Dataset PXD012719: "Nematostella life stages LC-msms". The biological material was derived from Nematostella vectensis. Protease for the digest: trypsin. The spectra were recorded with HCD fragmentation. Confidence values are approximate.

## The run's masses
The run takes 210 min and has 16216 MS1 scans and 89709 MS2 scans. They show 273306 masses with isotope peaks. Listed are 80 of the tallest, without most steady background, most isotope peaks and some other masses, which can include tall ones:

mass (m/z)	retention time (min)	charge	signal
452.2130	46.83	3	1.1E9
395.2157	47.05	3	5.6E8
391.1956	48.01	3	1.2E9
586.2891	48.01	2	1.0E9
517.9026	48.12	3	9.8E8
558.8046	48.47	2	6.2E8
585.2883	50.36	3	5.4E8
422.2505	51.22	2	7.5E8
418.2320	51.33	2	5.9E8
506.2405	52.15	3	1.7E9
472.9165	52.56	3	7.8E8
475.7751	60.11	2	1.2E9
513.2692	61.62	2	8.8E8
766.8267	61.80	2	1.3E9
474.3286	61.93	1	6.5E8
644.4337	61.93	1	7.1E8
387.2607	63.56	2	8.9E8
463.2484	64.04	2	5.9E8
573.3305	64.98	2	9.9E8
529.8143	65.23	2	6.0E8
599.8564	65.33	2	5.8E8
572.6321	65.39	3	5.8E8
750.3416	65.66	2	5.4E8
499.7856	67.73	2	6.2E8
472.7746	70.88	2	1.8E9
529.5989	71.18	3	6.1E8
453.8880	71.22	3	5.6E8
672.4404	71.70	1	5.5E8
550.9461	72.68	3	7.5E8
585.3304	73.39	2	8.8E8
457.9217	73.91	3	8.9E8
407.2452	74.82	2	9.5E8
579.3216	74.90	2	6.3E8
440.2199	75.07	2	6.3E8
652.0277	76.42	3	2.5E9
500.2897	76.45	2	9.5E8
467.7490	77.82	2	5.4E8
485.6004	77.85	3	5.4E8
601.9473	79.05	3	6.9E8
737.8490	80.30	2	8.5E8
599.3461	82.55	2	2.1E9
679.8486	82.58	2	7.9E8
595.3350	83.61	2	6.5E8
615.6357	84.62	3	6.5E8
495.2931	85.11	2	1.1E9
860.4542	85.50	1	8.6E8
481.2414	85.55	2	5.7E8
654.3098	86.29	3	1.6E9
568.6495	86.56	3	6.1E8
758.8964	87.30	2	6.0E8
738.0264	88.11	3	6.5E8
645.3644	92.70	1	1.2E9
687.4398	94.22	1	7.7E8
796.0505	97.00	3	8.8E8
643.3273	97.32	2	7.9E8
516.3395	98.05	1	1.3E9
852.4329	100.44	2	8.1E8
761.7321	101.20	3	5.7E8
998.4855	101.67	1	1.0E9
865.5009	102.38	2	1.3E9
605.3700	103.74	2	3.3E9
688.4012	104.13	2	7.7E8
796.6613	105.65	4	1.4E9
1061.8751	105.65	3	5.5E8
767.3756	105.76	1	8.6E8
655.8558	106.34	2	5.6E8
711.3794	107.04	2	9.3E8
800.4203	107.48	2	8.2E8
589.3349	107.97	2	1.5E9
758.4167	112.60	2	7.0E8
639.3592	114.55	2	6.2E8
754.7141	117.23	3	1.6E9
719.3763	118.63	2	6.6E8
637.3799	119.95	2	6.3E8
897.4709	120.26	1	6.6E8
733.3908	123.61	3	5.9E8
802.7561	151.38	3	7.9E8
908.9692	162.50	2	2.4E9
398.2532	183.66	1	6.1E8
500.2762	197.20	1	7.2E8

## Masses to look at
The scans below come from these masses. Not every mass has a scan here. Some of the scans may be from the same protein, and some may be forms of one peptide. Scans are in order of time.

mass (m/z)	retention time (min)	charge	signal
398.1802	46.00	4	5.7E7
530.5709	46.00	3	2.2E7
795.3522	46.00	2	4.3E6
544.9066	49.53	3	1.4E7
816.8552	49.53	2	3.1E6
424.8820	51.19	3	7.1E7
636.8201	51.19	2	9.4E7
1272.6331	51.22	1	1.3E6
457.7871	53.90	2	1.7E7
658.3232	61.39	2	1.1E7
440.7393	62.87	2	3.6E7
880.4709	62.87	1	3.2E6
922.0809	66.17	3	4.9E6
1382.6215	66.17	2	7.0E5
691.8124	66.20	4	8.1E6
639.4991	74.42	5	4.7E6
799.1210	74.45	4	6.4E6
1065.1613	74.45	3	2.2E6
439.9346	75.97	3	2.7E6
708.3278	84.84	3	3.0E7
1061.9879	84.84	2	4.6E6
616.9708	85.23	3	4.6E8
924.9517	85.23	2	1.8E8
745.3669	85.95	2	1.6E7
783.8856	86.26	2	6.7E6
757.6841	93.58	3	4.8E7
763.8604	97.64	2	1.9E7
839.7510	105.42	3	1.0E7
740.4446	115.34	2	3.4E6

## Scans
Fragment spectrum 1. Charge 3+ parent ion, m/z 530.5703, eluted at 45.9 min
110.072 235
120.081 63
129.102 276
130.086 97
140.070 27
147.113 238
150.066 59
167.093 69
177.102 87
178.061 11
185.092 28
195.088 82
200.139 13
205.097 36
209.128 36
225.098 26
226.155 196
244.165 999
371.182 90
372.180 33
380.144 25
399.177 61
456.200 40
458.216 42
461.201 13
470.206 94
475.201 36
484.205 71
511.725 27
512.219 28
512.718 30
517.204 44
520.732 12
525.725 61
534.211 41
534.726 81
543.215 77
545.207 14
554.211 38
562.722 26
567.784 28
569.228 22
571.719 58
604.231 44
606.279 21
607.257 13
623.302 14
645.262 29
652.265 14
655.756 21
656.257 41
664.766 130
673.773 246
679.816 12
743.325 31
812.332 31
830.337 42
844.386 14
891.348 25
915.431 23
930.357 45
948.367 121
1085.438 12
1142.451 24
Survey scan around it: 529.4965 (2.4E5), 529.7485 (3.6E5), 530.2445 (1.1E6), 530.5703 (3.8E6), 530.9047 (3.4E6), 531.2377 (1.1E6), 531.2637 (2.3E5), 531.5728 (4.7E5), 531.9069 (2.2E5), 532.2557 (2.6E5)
Assignment: GFGHGGTESHTYDPK (near certain)
From: LIM zinc-binding domain-containing protein (NEMVEDRAFT_v1g132315, A7SUJ8)
Interpreted peaks: 147.113 y1, 244.165 y2, 623.302 y5, 205.097 b2, 399.177 b4, 456.200 b5, 830.337 b9, 484.205 b10(2+), 534.726 b11(2+), 673.773 b13(2+), 129.102 y1-H2O, 130.086 y1-NH3, 226.155 y2-H2O, 606.279 y5-NH3, 812.332 b9-H2O, 475.201 b10-H2O(2+), 525.725 b11-H2O(2+), 607.257 b12-H2O(2+), 664.766 b13-H2O(2+), 177.102 a2, 371.182 a4, 167.093 int GH-CO, 195.088 int GH, 225.098 int SH, 380.144 int TYD, 517.204 int HTYD, 110.072 immonium H, 120.081 immonium F

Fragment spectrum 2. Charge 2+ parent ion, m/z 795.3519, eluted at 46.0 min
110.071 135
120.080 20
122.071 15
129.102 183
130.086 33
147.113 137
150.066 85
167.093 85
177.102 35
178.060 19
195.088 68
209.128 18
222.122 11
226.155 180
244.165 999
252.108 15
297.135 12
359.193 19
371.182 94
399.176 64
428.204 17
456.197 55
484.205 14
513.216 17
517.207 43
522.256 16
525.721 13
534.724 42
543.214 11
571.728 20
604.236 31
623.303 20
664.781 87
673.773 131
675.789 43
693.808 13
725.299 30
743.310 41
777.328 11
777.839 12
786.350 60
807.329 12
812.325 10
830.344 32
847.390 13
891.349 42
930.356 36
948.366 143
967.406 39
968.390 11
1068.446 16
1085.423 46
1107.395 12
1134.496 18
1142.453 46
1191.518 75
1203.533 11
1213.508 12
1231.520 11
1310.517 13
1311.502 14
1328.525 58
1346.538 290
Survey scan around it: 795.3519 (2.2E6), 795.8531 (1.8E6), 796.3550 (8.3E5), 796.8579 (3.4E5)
Same neutral mass as scan 1, at another charge and at about the same time. Shared peaks include that scan's b5, b9, b10(2+), b11(2+), b13(2+), y1, y2 and y5.
Assignment: GFGHGGTESHTYDPK (near certain)
From: LIM zinc-binding domain-containing protein (NEMVEDRAFT_v1g132315, A7SUJ8)
Interpreted peaks: 147.113 y1, 244.165 y2, 359.193 y3, 522.256 y4, 623.303 y5, 847.390 y7, 1134.496 y10, 1191.518 y11, 399.176 b4, 456.197 b5, 513.216 b6, 743.310 b8, 830.344 b9, 967.406 b10, 484.205 b10(2+), 1068.446 b11, 534.724 b11(2+), 1231.520 b12, 1346.538 b13, 673.773 b13(2+), 129.102 y1-H2O, 130.086 y1-NH3, 226.155 y2-H2O, 725.299 b8-H2O, 812.325 b9-H2O, 525.721 b11-H2O(2+), 1213.508 b12-H2O, 1328.525 b13-H2O, 177.102 a2, 371.182 a4, 428.204 a5, 786.350 prec-H2O(2+), 167.093 int GH-CO, 195.088 int GH, 252.108 int GHG, 517.207 int HTYD, 110.071 immonium H, 120.080 immonium F

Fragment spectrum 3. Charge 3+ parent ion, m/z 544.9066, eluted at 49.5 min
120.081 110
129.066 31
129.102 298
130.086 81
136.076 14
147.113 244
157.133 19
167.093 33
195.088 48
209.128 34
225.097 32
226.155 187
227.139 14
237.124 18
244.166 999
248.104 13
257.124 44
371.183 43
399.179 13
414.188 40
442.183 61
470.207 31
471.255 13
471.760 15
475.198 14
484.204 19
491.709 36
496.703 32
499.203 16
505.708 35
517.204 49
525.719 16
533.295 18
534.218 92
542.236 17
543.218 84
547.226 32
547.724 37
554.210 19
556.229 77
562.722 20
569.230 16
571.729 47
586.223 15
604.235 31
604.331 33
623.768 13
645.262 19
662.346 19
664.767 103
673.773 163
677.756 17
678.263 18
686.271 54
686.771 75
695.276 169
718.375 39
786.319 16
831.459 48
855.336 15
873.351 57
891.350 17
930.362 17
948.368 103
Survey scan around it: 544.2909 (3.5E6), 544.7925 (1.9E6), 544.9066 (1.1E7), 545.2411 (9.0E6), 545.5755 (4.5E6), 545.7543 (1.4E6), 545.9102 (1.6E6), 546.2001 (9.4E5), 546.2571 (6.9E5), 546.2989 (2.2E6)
Compared with scan 2, this peptide measures about 43.01 Da heavier. Shared peaks include scan 2's y1 and y2. Shifted by that mass: scan 2's b4 to 442.183, b5 to 499.203, b6 to 556.229, b8 to 786.319, b9 to 873.351.
Assignment: (carb)-GFGHGGTESHTYDPK (very likely)
From: LIM zinc-binding domain-containing protein (NEMVEDRAFT_v1g132315, A7SUJ8)
Interpreted peaks: 147.113 y1, 244.166 y2, 248.104 b2, 442.183 b4, 499.203 b5, 556.229 b6, 786.319 b8, 873.351 b9, 505.708 b10(2+), 695.276 b13(2+), 129.102 y1-H2O, 130.086 y1-NH3, 226.155 y2-H2O, 227.139 y2-NH3, 855.336 b9-H2O, 496.703 b10-H2O(2+), 547.226 b11-H2O(2+), 686.271 b13-H2O(2+), 414.188 a4, 167.093 int GH-CO, 195.088 int GH, 225.097 int SH, 399.179 int FGHG, 517.204 int HTYD, 120.081 immonium F, 136.076 immonium Y, 547.724 b11-H2O(2+) isotope, 686.771 b13-H2O(2+) isotope

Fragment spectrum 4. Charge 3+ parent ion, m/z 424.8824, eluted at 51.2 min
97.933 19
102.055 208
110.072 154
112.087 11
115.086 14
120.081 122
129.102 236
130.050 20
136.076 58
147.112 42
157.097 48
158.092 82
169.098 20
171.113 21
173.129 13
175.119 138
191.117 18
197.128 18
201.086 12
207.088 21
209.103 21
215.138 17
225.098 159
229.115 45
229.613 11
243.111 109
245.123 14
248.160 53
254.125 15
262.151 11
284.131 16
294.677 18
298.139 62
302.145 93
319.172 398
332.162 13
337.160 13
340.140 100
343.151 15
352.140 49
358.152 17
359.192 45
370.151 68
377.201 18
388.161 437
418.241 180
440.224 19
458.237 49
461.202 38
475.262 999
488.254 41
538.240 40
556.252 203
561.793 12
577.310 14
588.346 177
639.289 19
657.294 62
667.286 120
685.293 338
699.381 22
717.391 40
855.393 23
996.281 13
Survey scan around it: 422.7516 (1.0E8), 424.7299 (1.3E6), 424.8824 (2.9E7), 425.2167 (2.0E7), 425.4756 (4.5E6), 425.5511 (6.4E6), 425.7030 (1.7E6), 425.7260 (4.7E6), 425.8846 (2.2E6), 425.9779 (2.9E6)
Assignment: HSYPAEIGVGSR (near certain)
From: ZP domain-containing protein (NEMVEDRAFT_v1g245496, A7SIJ9)
Interpreted peaks: 175.119 y1, 262.151 y2, 319.172 y3, 418.241 y4, 475.262 y5, 588.346 y6, 294.677 y6(2+), 717.391 y7, 225.098 b2, 388.161 b3, 243.111 b4(2+), 556.252 b5, 685.293 b6, 343.151 b6(2+), 855.393 b8, 158.092 y1-NH3, 245.123 y2-NH3, 302.145 y3-NH3, 458.237 y5-NH3, 699.381 y7-H2O, 207.088 b2-H2O, 370.151 b3-H2O, 538.240 b5-H2O, 667.286 b6-H2O, 657.294 a6, 129.102 int GV-CO, 157.097 int GV, 169.098 int PA, 171.113 int IG, 201.086 int AE, 298.139 int PAE, 332.162 int YPA, 461.202 int YPAE, 102.055 immonium E, 110.072 immonium H, 112.087 immonium R-NH3, 136.076 immonium Y

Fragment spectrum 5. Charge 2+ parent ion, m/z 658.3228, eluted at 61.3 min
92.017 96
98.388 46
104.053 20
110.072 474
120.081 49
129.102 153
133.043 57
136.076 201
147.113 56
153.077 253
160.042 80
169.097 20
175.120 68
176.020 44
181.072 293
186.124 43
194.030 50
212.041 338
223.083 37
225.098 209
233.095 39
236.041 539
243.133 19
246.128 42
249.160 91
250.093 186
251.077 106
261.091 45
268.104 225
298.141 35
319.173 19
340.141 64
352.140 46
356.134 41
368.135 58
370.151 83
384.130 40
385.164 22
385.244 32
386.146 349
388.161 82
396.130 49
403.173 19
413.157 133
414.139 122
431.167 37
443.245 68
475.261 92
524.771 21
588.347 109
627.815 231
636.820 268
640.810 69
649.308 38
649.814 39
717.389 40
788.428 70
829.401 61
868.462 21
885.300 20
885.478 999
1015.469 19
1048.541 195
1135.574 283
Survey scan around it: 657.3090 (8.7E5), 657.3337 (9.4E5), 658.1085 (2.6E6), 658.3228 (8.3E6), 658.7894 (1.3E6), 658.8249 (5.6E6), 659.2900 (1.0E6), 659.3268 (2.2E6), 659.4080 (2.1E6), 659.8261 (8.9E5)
Relative to scan 4, the neutral mass is about 43.01 Da heavier. Shared peaks include that scan's y1, y3, y5, y6 and y7. Moved by the same mass: scan 4's b2 to 268.104, b3 to 431.167.
Assignment: (carb)-HSYPAEIGVGSR (very likely)
From: ZP domain-containing protein (NEMVEDRAFT_v1g245496, A7SIJ9)
Interpreted peaks: 175.120 y1, 319.173 y3, 475.261 y5, 588.347 y6, 717.389 y7, 788.428 y8, 885.478 y9, 443.245 y9(2+), 1048.541 y10, 524.771 y10(2+), 1135.574 y11, 181.072 b1, 268.104 b2, 431.167 b3, 250.093 b2-H2O, 413.157 b3-H2O, 153.077 a1, 403.173 a3, 649.814 prec-NH3(2+), 169.097 int PA, 243.133 int EI, 298.141 int PAE, 110.072 immonium H, 136.076 immonium Y

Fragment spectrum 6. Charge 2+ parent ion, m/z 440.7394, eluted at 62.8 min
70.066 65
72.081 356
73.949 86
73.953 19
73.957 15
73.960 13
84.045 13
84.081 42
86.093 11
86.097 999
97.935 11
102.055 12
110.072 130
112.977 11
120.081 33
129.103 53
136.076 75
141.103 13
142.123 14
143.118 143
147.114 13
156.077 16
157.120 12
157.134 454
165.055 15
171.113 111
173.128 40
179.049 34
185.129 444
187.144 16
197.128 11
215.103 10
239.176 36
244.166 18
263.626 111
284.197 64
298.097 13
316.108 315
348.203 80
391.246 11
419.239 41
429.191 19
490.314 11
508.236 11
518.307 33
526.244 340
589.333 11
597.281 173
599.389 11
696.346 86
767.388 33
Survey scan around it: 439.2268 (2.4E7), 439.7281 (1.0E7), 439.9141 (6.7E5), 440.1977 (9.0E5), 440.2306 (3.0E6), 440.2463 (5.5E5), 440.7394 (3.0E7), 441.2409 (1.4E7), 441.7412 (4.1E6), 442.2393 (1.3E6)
Assignment: LAVAPLHC(cam) (near certain)
From: ZP domain-containing protein (NEMVEDRAFT_v1g245496, A7SIJ9)
Interpreted peaks: 179.049 y1, 316.108 y2, 429.191 y3, 526.244 y4, 263.626 y4(2+), 597.281 y5, 696.346 y6, 767.388 y7, 185.129 b2, 284.197 b3, 298.097 y2-H2O, 508.236 y4-H2O, 157.134 a2, 143.118 int AV-CO, 171.113 int AV, 348.203 int PLH, 419.239 int APLH, 70.066 immonium P, 72.081 immonium V, 86.097 immonium L/I, 110.072 immonium H

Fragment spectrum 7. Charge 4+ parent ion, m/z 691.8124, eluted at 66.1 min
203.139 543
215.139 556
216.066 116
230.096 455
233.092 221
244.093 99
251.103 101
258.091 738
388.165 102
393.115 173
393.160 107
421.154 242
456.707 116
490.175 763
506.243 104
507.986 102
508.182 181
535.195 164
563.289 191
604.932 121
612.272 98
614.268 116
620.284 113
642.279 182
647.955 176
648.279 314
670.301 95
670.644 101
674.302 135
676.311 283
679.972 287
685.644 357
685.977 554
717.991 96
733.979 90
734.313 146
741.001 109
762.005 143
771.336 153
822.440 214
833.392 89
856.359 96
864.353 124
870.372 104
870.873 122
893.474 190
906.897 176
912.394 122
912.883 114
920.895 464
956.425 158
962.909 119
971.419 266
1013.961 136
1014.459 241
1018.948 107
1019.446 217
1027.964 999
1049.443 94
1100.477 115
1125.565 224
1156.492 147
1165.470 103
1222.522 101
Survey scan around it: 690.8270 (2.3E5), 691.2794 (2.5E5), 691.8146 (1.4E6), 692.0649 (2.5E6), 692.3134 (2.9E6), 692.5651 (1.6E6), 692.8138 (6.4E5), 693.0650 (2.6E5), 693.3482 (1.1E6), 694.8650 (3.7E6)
Assignment: TLTC(cam)GSHAQHEGKPYC(cam)NIPC(cam)YSAL (very likely)
From: LIM zinc-binding domain-containing protein (NEMVEDRAFT_v1g132315, A7SUJ8)
Interpreted peaks: 203.139 y2, 215.139 b2, 956.425 b9, 1222.522 b11, 971.419 b17(2+), 647.955 b17(3+), 1027.964 b18(2+), 685.644 b18(3+), 717.991 b19(3+), 1156.492 b20(2+), 771.336 b20(3+), 962.909 b17-NH3(2+), 1018.948 b18-H2O(2+), 1019.446 b18-NH3(2+), 388.165 int C(cam)NI, 421.154 int PYC(cam), 508.182 int PC(cam)YS, 535.195 int PYC(cam)N, 648.279 int PYC(cam)NI, 685.977 b18(3+) isotope

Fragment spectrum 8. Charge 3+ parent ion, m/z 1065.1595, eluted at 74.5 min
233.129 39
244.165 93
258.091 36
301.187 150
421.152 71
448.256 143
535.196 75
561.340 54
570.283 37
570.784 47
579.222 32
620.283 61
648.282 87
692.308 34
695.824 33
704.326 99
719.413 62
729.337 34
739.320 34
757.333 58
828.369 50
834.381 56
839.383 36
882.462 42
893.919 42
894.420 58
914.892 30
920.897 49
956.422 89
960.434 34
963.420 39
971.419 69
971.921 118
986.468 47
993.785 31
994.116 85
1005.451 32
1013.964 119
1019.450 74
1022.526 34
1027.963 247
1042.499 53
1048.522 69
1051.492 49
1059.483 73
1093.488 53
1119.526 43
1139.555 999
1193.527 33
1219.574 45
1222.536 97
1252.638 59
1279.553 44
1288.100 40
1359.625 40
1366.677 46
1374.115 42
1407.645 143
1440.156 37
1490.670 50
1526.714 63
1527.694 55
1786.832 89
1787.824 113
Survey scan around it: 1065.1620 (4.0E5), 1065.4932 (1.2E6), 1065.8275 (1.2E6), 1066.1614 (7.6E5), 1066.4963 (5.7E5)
Compared with scan 7, this peptide measures about 429.24 Da heavier. Shared peaks include that scan's b9, b11, b17(2+) and b18(2+).
Assignment: TLTC(cam)GSHAQHEGKPYC(cam)NIPC(cam)YSALFGPK (near certain)
From: LIM zinc-binding domain-containing protein (NEMVEDRAFT_v1g132315, A7SUJ8)
Interpreted peaks: 244.165 y2, 301.187 y3, 448.256 y4, 561.340 y5, 719.413 y7, 882.462 y8, 1042.499 y9, 1139.555 y10, 570.283 y10(2+), 1252.638 y11, 1366.677 y12, 1526.714 y13, 1786.832 y15, 893.919 y15(2+), 986.468 y17(2+), 1119.526 y19(2+), 1359.625 y24(2+), 993.785 y26(3+), 757.333 b7, 828.369 b8, 956.422 b9, 1093.488 b10, 1222.536 b11, 1279.553 b12, 1407.645 b13, 704.326 b13(2+), 834.381 b15(2+), 971.419 b17(2+), 1027.963 b18(2+), 739.320 b7-H2O, 1019.450 b18-NH3(2+), 729.337 a7, 1059.483 prec-NH3(3+), 258.091 int PC(cam), 421.152 int PYC(cam), 535.196 int PYC(cam)N, 579.222 int PC(cam)YSA, 648.282 int PYC(cam)NI, 692.308 int PC(cam)YSAL, 570.784 y10(2+) isotope, 894.420 y15(2+) isotope, 971.921 b17(2+) isotope, 994.116 y26(3+) isotope, 1787.824 y15 isotope

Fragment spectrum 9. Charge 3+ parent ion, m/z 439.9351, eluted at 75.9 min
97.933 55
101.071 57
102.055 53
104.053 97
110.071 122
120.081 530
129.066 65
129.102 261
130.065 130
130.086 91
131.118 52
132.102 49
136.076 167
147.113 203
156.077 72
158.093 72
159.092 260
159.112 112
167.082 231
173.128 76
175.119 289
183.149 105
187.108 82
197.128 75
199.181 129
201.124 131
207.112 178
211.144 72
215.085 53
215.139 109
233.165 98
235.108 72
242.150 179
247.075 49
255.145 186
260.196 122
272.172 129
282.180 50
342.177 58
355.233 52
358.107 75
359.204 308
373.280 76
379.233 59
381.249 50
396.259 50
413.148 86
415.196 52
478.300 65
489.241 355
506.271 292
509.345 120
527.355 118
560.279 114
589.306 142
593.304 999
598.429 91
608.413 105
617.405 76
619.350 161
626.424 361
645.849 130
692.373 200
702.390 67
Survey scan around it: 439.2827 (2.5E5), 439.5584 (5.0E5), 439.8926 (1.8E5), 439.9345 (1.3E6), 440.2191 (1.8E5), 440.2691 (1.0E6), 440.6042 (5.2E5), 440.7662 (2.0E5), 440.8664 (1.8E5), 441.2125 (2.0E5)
Assignment: KVVLSVVSFSPR (near certain)
From: ZP domain-containing protein (NEMVEDRAFT_v1g245496, A7SIJ9)
Interpreted peaks: 175.119 y1, 272.172 y2, 359.204 y3, 506.271 y4, 593.304 y5, 692.373 y6, 527.355 b5, 626.424 b6, 158.093 y1-NH3, 255.145 y2-NH3, 342.177 y3-NH3, 489.241 y4-NH3, 211.144 b2-NH3, 509.345 b5-H2O, 608.413 b6-H2O, 598.429 a6, 159.112 int SV-CO, 173.128 int LS-CO, 187.108 int SV, 201.124 int LS, 207.112 int SF-CO, 235.108 int SF, 120.081 immonium F

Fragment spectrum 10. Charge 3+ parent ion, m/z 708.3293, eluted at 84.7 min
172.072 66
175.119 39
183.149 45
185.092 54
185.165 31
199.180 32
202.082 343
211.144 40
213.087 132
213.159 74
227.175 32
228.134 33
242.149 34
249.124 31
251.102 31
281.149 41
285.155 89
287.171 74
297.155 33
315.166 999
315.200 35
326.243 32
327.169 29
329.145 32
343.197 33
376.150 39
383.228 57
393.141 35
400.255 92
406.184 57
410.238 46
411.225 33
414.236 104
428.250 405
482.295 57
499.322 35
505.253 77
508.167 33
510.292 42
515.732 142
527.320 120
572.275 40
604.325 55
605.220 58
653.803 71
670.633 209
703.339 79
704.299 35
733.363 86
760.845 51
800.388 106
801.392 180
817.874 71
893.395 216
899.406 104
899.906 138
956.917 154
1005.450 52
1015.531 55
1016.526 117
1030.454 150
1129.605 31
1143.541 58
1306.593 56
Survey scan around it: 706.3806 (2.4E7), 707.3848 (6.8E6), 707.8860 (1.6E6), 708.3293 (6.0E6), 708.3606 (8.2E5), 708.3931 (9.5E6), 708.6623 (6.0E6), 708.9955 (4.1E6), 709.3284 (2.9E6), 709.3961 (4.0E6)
Assignment: LPDYNDVYLHC(cam)EVVAC(cam)R (near certain)
From: ZP domain-containing protein (NEMVEDRAFT_v1g245496, A7SIJ9)
Interpreted peaks: 175.119 y1, 406.184 y3, 505.253 y4, 604.325 y5, 733.363 y6, 893.395 y7, 1030.454 y8, 515.732 y8(2+), 1143.541 y9, 572.275 y9(2+), 1306.593 y10, 653.803 y10(2+), 703.339 y11(2+), 760.845 y12(2+), 817.874 y13(2+), 899.406 y14(2+), 956.917 y15(2+), 1005.450 y16(2+), 670.633 y16(3+), 211.144 b2, 183.149 a2, 329.145 int NDV, 376.150 int PDY, 393.141 int DYN, 508.167 int DYND, 605.220 int PDYND, 899.906 y14(2+) isotope

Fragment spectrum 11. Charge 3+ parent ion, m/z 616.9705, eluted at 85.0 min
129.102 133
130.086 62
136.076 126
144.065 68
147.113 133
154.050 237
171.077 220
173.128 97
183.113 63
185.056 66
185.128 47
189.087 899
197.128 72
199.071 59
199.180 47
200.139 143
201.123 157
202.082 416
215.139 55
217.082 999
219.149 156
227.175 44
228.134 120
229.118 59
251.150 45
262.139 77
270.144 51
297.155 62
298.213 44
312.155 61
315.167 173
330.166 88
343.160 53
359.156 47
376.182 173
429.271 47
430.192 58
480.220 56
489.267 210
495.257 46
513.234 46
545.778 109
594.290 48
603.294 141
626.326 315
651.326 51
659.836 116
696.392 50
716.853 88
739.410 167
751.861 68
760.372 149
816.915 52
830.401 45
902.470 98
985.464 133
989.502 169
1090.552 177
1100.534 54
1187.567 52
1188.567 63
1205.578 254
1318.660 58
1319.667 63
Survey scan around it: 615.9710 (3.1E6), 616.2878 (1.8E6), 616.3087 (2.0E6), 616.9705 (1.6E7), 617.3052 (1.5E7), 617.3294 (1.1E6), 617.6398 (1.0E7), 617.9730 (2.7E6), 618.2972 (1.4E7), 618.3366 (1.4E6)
Assignment: SEISNLDTSYLHLNDK (near certain)
From: ZP domain-containing protein (NEMVEDRAFT_v1g245496, A7SIJ9)
Interpreted peaks: 147.113 y1, 262.139 y2, 376.182 y3, 489.267 y4, 626.326 y5, 739.410 y6, 902.470 y7, 989.502 y8, 495.257 y8(2+), 1090.552 y9, 545.778 y9(2+), 1205.578 y10, 603.294 y10(2+), 1318.660 y11, 659.836 y11(2+), 716.853 y12(2+), 760.372 y13(2+), 816.915 y14(2+), 217.082 b2, 330.166 b3, 129.102 y1-H2O, 130.086 y1-NH3, 359.156 y3-NH3, 1187.567 y10-H2O, 594.290 y10-H2O(2+), 651.326 y11-NH3(2+), 751.861 y13-NH3(2+), 199.071 b2-H2O, 312.155 b3-H2O, 513.234 b5-H2O, 189.087 a2, 173.128 int IS-CO, 183.113 int IS-H2O, 200.139 int NL-CO, 201.123 int IS, 202.082 int SN, 228.134 int NL, 229.118 int LD, 251.150 int LH, 297.155 int ISN-H2O, 315.167 int ISN, 343.160 int NLD, 430.192 int SNLD, 480.220 int HLND, 136.076 immonium Y, 1188.567 y10-H2O isotope, 1319.667 y11 isotope

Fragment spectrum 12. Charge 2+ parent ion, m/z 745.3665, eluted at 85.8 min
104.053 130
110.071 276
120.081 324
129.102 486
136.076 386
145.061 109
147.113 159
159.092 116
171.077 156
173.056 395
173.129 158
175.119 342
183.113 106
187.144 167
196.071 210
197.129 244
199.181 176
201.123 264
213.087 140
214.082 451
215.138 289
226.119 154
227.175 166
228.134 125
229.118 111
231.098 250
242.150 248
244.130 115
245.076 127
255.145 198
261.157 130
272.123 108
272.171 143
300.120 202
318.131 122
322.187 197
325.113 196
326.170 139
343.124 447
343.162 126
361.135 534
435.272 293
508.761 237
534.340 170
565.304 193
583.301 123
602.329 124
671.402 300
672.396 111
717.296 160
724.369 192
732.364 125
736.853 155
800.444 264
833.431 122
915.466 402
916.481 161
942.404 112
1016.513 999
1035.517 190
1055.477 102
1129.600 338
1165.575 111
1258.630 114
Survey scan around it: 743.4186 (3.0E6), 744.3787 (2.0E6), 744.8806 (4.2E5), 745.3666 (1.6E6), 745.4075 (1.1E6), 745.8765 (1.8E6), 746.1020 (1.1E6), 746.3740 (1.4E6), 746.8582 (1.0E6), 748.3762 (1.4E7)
Assignment: (carb)-STEITDEHVIFR (very likely)
From: ZP domain-containing protein (NEMVEDRAFT_v1g245496, A7SIJ9)
Interpreted peaks: 175.119 y1, 322.187 y2, 435.272 y3, 534.340 y4, 671.402 y5, 800.444 y6, 915.466 y7, 1016.513 y8, 508.761 y8(2+), 1129.600 y9, 565.304 y9(2+), 1258.630 y10, 361.135 b3, 1055.477 b9, 214.082 b2-H2O, 343.124 b3-H2O, 736.853 prec-NH3(2+), 187.144 int IT-CO, 197.129 int IT-H2O, 213.087 int TE-H2O, 215.138 int IT, 231.098 int TE, 245.076 int DE, 110.071 immonium H, 120.081 immonium F

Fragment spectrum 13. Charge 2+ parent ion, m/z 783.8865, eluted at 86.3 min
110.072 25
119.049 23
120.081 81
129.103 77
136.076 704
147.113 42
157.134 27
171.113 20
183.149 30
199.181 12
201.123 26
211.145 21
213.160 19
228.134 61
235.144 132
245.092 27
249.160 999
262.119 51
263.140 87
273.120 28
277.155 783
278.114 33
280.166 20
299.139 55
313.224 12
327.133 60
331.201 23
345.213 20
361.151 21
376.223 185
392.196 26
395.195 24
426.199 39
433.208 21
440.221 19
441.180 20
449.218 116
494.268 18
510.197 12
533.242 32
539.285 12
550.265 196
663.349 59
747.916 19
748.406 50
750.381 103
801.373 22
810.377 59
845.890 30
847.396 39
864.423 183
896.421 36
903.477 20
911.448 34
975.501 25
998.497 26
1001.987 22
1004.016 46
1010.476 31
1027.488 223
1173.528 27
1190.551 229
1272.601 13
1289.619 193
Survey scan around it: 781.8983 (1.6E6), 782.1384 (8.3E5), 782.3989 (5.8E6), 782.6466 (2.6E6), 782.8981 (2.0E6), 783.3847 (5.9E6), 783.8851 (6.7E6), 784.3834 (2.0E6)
Assignment: YIVYYNSITGNMK at M+1 (near certain)
From: ZP domain-containing protein (NEMVEDRAFT_v1g245496, A7SIJ9)
Interpreted peaks: 147.113 y1, 392.196 y3, 449.218 y4, 550.265 y5, 663.349 y6, 750.381 y7, 864.423 y8, 1027.488 y9, 1190.551 y10, 1289.619 y11, 277.155 b2, 376.223 b3, 539.285 b4, 129.103 y1-H2O, 533.242 y5-NH3, 847.396 y8-NH3, 1173.528 y10-NH3, 1272.601 y11-NH3, 998.497 b8-H2O, 249.160 a2, 201.123 int SI, 213.160 int IV, 235.144 int VY-CO, 263.140 int VY, 273.120 int TGN, 278.114 int YN, 299.139 int YY-CO, 327.133 int YY, 441.180 int YYN, 136.076 immonium Y

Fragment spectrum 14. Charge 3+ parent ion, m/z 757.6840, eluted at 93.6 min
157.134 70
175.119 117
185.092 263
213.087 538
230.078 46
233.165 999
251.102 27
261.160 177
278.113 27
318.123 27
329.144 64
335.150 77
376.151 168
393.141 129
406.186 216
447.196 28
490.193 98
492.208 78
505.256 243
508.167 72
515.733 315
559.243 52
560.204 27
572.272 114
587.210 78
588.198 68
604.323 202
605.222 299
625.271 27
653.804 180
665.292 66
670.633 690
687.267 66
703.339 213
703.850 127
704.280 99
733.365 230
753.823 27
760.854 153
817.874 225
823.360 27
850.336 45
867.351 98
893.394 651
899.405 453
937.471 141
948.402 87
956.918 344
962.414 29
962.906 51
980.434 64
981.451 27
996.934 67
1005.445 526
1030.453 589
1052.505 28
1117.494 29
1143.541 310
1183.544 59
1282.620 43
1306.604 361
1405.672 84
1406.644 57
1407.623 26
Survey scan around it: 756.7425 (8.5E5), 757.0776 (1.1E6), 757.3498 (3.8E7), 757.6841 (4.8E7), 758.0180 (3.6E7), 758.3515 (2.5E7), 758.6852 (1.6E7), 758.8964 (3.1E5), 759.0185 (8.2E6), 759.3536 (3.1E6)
Assignment: FLPDYNDVYLHC(cam)EVVAC(cam)R at M+1 (near certain)
From: ZP domain-containing protein (NEMVEDRAFT_v1g245496, A7SIJ9)
Interpreted peaks: 175.119 y1, 335.150 y2, 406.186 y3, 505.256 y4, 604.323 y5, 733.365 y6, 893.394 y7, 1030.453 y8, 515.733 y8(2+), 1143.541 y9, 572.272 y9(2+), 1306.604 y10, 653.804 y10(2+), 1405.672 y11, 703.339 y11(2+), 760.854 y12(2+), 817.874 y13(2+), 899.405 y14(2+), 956.918 y15(2+), 1005.445 y16(2+), 670.633 y16(3+), 261.160 b2, 318.123 y2-NH3, 948.402 y15-NH3(2+), 996.934 y16-NH3(2+), 233.165 a2, 185.092 int PD-CO, 213.087 int PD, 230.078 int ND, 278.113 int YN, 329.144 int NDV, 376.151 int PDY, 393.141 int DYN, 490.193 int PDYN, 492.208 int YNDV, 508.167 int DYND, 605.222 int PDYND

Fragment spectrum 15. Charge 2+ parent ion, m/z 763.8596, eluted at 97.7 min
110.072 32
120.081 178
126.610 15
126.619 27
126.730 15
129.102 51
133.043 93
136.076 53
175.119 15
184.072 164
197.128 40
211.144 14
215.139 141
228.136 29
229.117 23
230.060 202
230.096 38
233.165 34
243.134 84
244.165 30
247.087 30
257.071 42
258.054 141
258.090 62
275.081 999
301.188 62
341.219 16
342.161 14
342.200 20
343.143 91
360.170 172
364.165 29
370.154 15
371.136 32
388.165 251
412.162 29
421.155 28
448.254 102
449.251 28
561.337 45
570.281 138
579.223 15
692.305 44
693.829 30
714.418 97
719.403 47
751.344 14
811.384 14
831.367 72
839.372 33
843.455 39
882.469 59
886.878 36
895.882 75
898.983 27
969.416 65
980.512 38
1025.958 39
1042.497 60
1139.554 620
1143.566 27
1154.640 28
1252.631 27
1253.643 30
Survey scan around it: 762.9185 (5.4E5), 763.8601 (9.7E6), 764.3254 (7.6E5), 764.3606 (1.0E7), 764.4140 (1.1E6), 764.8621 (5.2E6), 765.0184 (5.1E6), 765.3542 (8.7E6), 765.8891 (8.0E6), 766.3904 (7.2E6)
Compared with scan 8, the neutral mass is about 1666.75 Da lighter. The peaks in common include that scan's y4, y5, y7, y8, y9, y10, y10(2+) and y11.
Assignment: C(cam)NIPC(cam)YSALFGPK (near certain)
From: LIM zinc-binding domain-containing protein (NEMVEDRAFT_v1g132315, A7SUJ8)
Interpreted peaks: 244.165 y2, 301.188 y3, 448.254 y4, 561.337 y5, 719.403 y7, 882.469 y8, 1042.497 y9, 1139.554 y10, 570.281 y10(2+), 1252.631 y11, 275.081 b2, 388.165 b3, 129.102 y1-H2O, 257.071 b2-H2O, 258.054 b2-NH3, 370.154 b3-H2O, 371.136 b3-NH3, 133.043 a1, 247.087 a2, 360.170 a3, 211.144 int IP, 228.136 int NI, 230.096 int PC(cam)-CO, 258.090 int PC(cam), 421.155 int PC(cam)Y, 579.223 int PC(cam)YSA, 692.305 int PC(cam)YSAL, 120.081 immonium F, 136.076 immonium Y, 1253.643 y11 isotope

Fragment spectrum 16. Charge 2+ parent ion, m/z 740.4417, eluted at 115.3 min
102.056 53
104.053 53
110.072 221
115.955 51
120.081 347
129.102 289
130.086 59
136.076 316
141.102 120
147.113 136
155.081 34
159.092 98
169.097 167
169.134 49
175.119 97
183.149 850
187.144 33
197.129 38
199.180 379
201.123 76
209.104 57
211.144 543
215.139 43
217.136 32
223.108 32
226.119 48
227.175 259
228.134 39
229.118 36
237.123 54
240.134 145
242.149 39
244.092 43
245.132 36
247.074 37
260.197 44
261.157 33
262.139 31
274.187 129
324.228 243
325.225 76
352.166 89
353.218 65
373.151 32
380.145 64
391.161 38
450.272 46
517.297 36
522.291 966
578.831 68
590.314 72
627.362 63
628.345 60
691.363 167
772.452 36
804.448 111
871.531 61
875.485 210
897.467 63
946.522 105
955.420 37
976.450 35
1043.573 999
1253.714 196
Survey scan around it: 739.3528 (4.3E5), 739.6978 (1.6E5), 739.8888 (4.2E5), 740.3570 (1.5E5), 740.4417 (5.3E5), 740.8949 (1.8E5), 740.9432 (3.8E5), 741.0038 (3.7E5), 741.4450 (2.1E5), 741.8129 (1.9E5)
Assignment: LLPLPAAITSQLDK (near certain)
From: Uncharacterized protein (NEMVEDRAFT_v1g96877, A7RXJ5)
Interpreted peaks: 147.113 y1, 262.139 y2, 590.314 y5, 691.363 y6, 804.448 y7, 875.485 y8, 946.522 y9, 1043.573 y10, 522.291 y10(2+), 578.831 y11(2+), 1253.714 y12, 627.362 y12(2+), 227.175 b2, 324.228 b3, 129.102 y1-H2O, 130.086 y1-NH3, 199.180 a2, 141.102 int PA-CO, 169.097 int PA, 183.149 int LP-CO, 187.144 int IT-CO, 197.129 int IT-H2O, 201.123 int LD-CO, 211.144 int LP, 215.139 int IT, 229.118 int LD, 240.134 int PAA, 242.149 int QL, 353.218 int LPAA, 450.272 int PLPAA

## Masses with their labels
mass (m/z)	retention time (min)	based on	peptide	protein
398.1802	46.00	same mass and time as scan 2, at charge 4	GFGHGGTESHTYDPK	LIM zinc-binding domain-containing protein (A7SUJ8)
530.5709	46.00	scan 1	GFGHGGTESHTYDPK	LIM zinc-binding domain-containing protein (A7SUJ8)
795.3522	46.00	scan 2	GFGHGGTESHTYDPK	LIM zinc-binding domain-containing protein (A7SUJ8)
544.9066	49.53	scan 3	(carb)-GFGHGGTESHTYDPK	LIM zinc-binding domain-containing protein (A7SUJ8)
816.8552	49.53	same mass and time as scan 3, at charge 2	(carb)-GFGHGGTESHTYDPK	LIM zinc-binding domain-containing protein (A7SUJ8)
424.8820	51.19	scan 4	HSYPAEIGVGSR	ZP domain-containing protein (A7SIJ9)
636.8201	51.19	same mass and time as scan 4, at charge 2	HSYPAEIGVGSR	ZP domain-containing protein (A7SIJ9)
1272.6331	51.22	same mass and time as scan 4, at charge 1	HSYPAEIGVGSR	ZP domain-containing protein (A7SIJ9)
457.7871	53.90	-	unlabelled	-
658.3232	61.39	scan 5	(carb)-HSYPAEIGVGSR	ZP domain-containing protein (A7SIJ9)
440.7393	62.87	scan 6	LAVAPLHC(cam)	ZP domain-containing protein (A7SIJ9)
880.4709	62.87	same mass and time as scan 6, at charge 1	LAVAPLHC(cam)	ZP domain-containing protein (A7SIJ9)
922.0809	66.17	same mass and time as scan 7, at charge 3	TLTC(cam)GSHAQHEGKPYC(cam)NIPC(cam)YSAL	LIM zinc-binding domain-containing protein (A7SUJ8)
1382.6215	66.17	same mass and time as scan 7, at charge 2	TLTC(cam)GSHAQHEGKPYC(cam)NIPC(cam)YSAL	LIM zinc-binding domain-containing protein (A7SUJ8)
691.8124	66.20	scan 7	TLTC(cam)GSHAQHEGKPYC(cam)NIPC(cam)YSAL	LIM zinc-binding domain-containing protein (A7SUJ8)
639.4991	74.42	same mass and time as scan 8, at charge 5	TLTC(cam)GSHAQHEGKPYC(cam)NIPC(cam)YSALFGPK	LIM zinc-binding domain-containing protein (A7SUJ8)
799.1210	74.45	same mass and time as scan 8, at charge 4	TLTC(cam)GSHAQHEGKPYC(cam)NIPC(cam)YSALFGPK	LIM zinc-binding domain-containing protein (A7SUJ8)
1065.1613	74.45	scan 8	TLTC(cam)GSHAQHEGKPYC(cam)NIPC(cam)YSALFGPK	LIM zinc-binding domain-containing protein (A7SUJ8)
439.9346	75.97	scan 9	KVVLSVVSFSPR	ZP domain-containing protein (A7SIJ9)
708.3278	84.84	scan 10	LPDYNDVYLHC(cam)EVVAC(cam)R	ZP domain-containing protein (A7SIJ9)
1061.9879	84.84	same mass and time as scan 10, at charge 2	LPDYNDVYLHC(cam)EVVAC(cam)R	ZP domain-containing protein (A7SIJ9)
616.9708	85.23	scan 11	SEISNLDTSYLHLNDK	ZP domain-containing protein (A7SIJ9)
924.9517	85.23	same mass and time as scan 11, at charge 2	SEISNLDTSYLHLNDK	ZP domain-containing protein (A7SIJ9)
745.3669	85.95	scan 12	(carb)-STEITDEHVIFR	ZP domain-containing protein (A7SIJ9)
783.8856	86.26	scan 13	YIVYYNSITGNMK at M+1	ZP domain-containing protein (A7SIJ9)
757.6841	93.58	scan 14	FLPDYNDVYLHC(cam)EVVAC(cam)R at M+1	ZP domain-containing protein (A7SIJ9)
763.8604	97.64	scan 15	C(cam)NIPC(cam)YSALFGPK	LIM zinc-binding domain-containing protein (A7SUJ8)
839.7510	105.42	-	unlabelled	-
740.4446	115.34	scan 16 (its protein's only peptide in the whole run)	LLPLPAAITSQLDK	Uncharacterized protein (A7RXJ5) (rests on one peptide)

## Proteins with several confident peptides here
- Scans 1, 2, 3, 7, 8 and 15: 4 peptides of LIM zinc-binding domain-containing protein (NEMVEDRAFT_v1g132315, A7SUJ8). These scans cover residues 37-79 of its 82 residues.
- Scans 4, 5, 6, 9, 10, 11, 12, 13 and 14: 8 peptides of ZP domain-containing protein (NEMVEDRAFT_v1g245496, A7SIJ9). These scans cover residues 59-74, 78-89, 107-119, 144-155, 185-196, 210-217 and 263-280 of its 385 residues.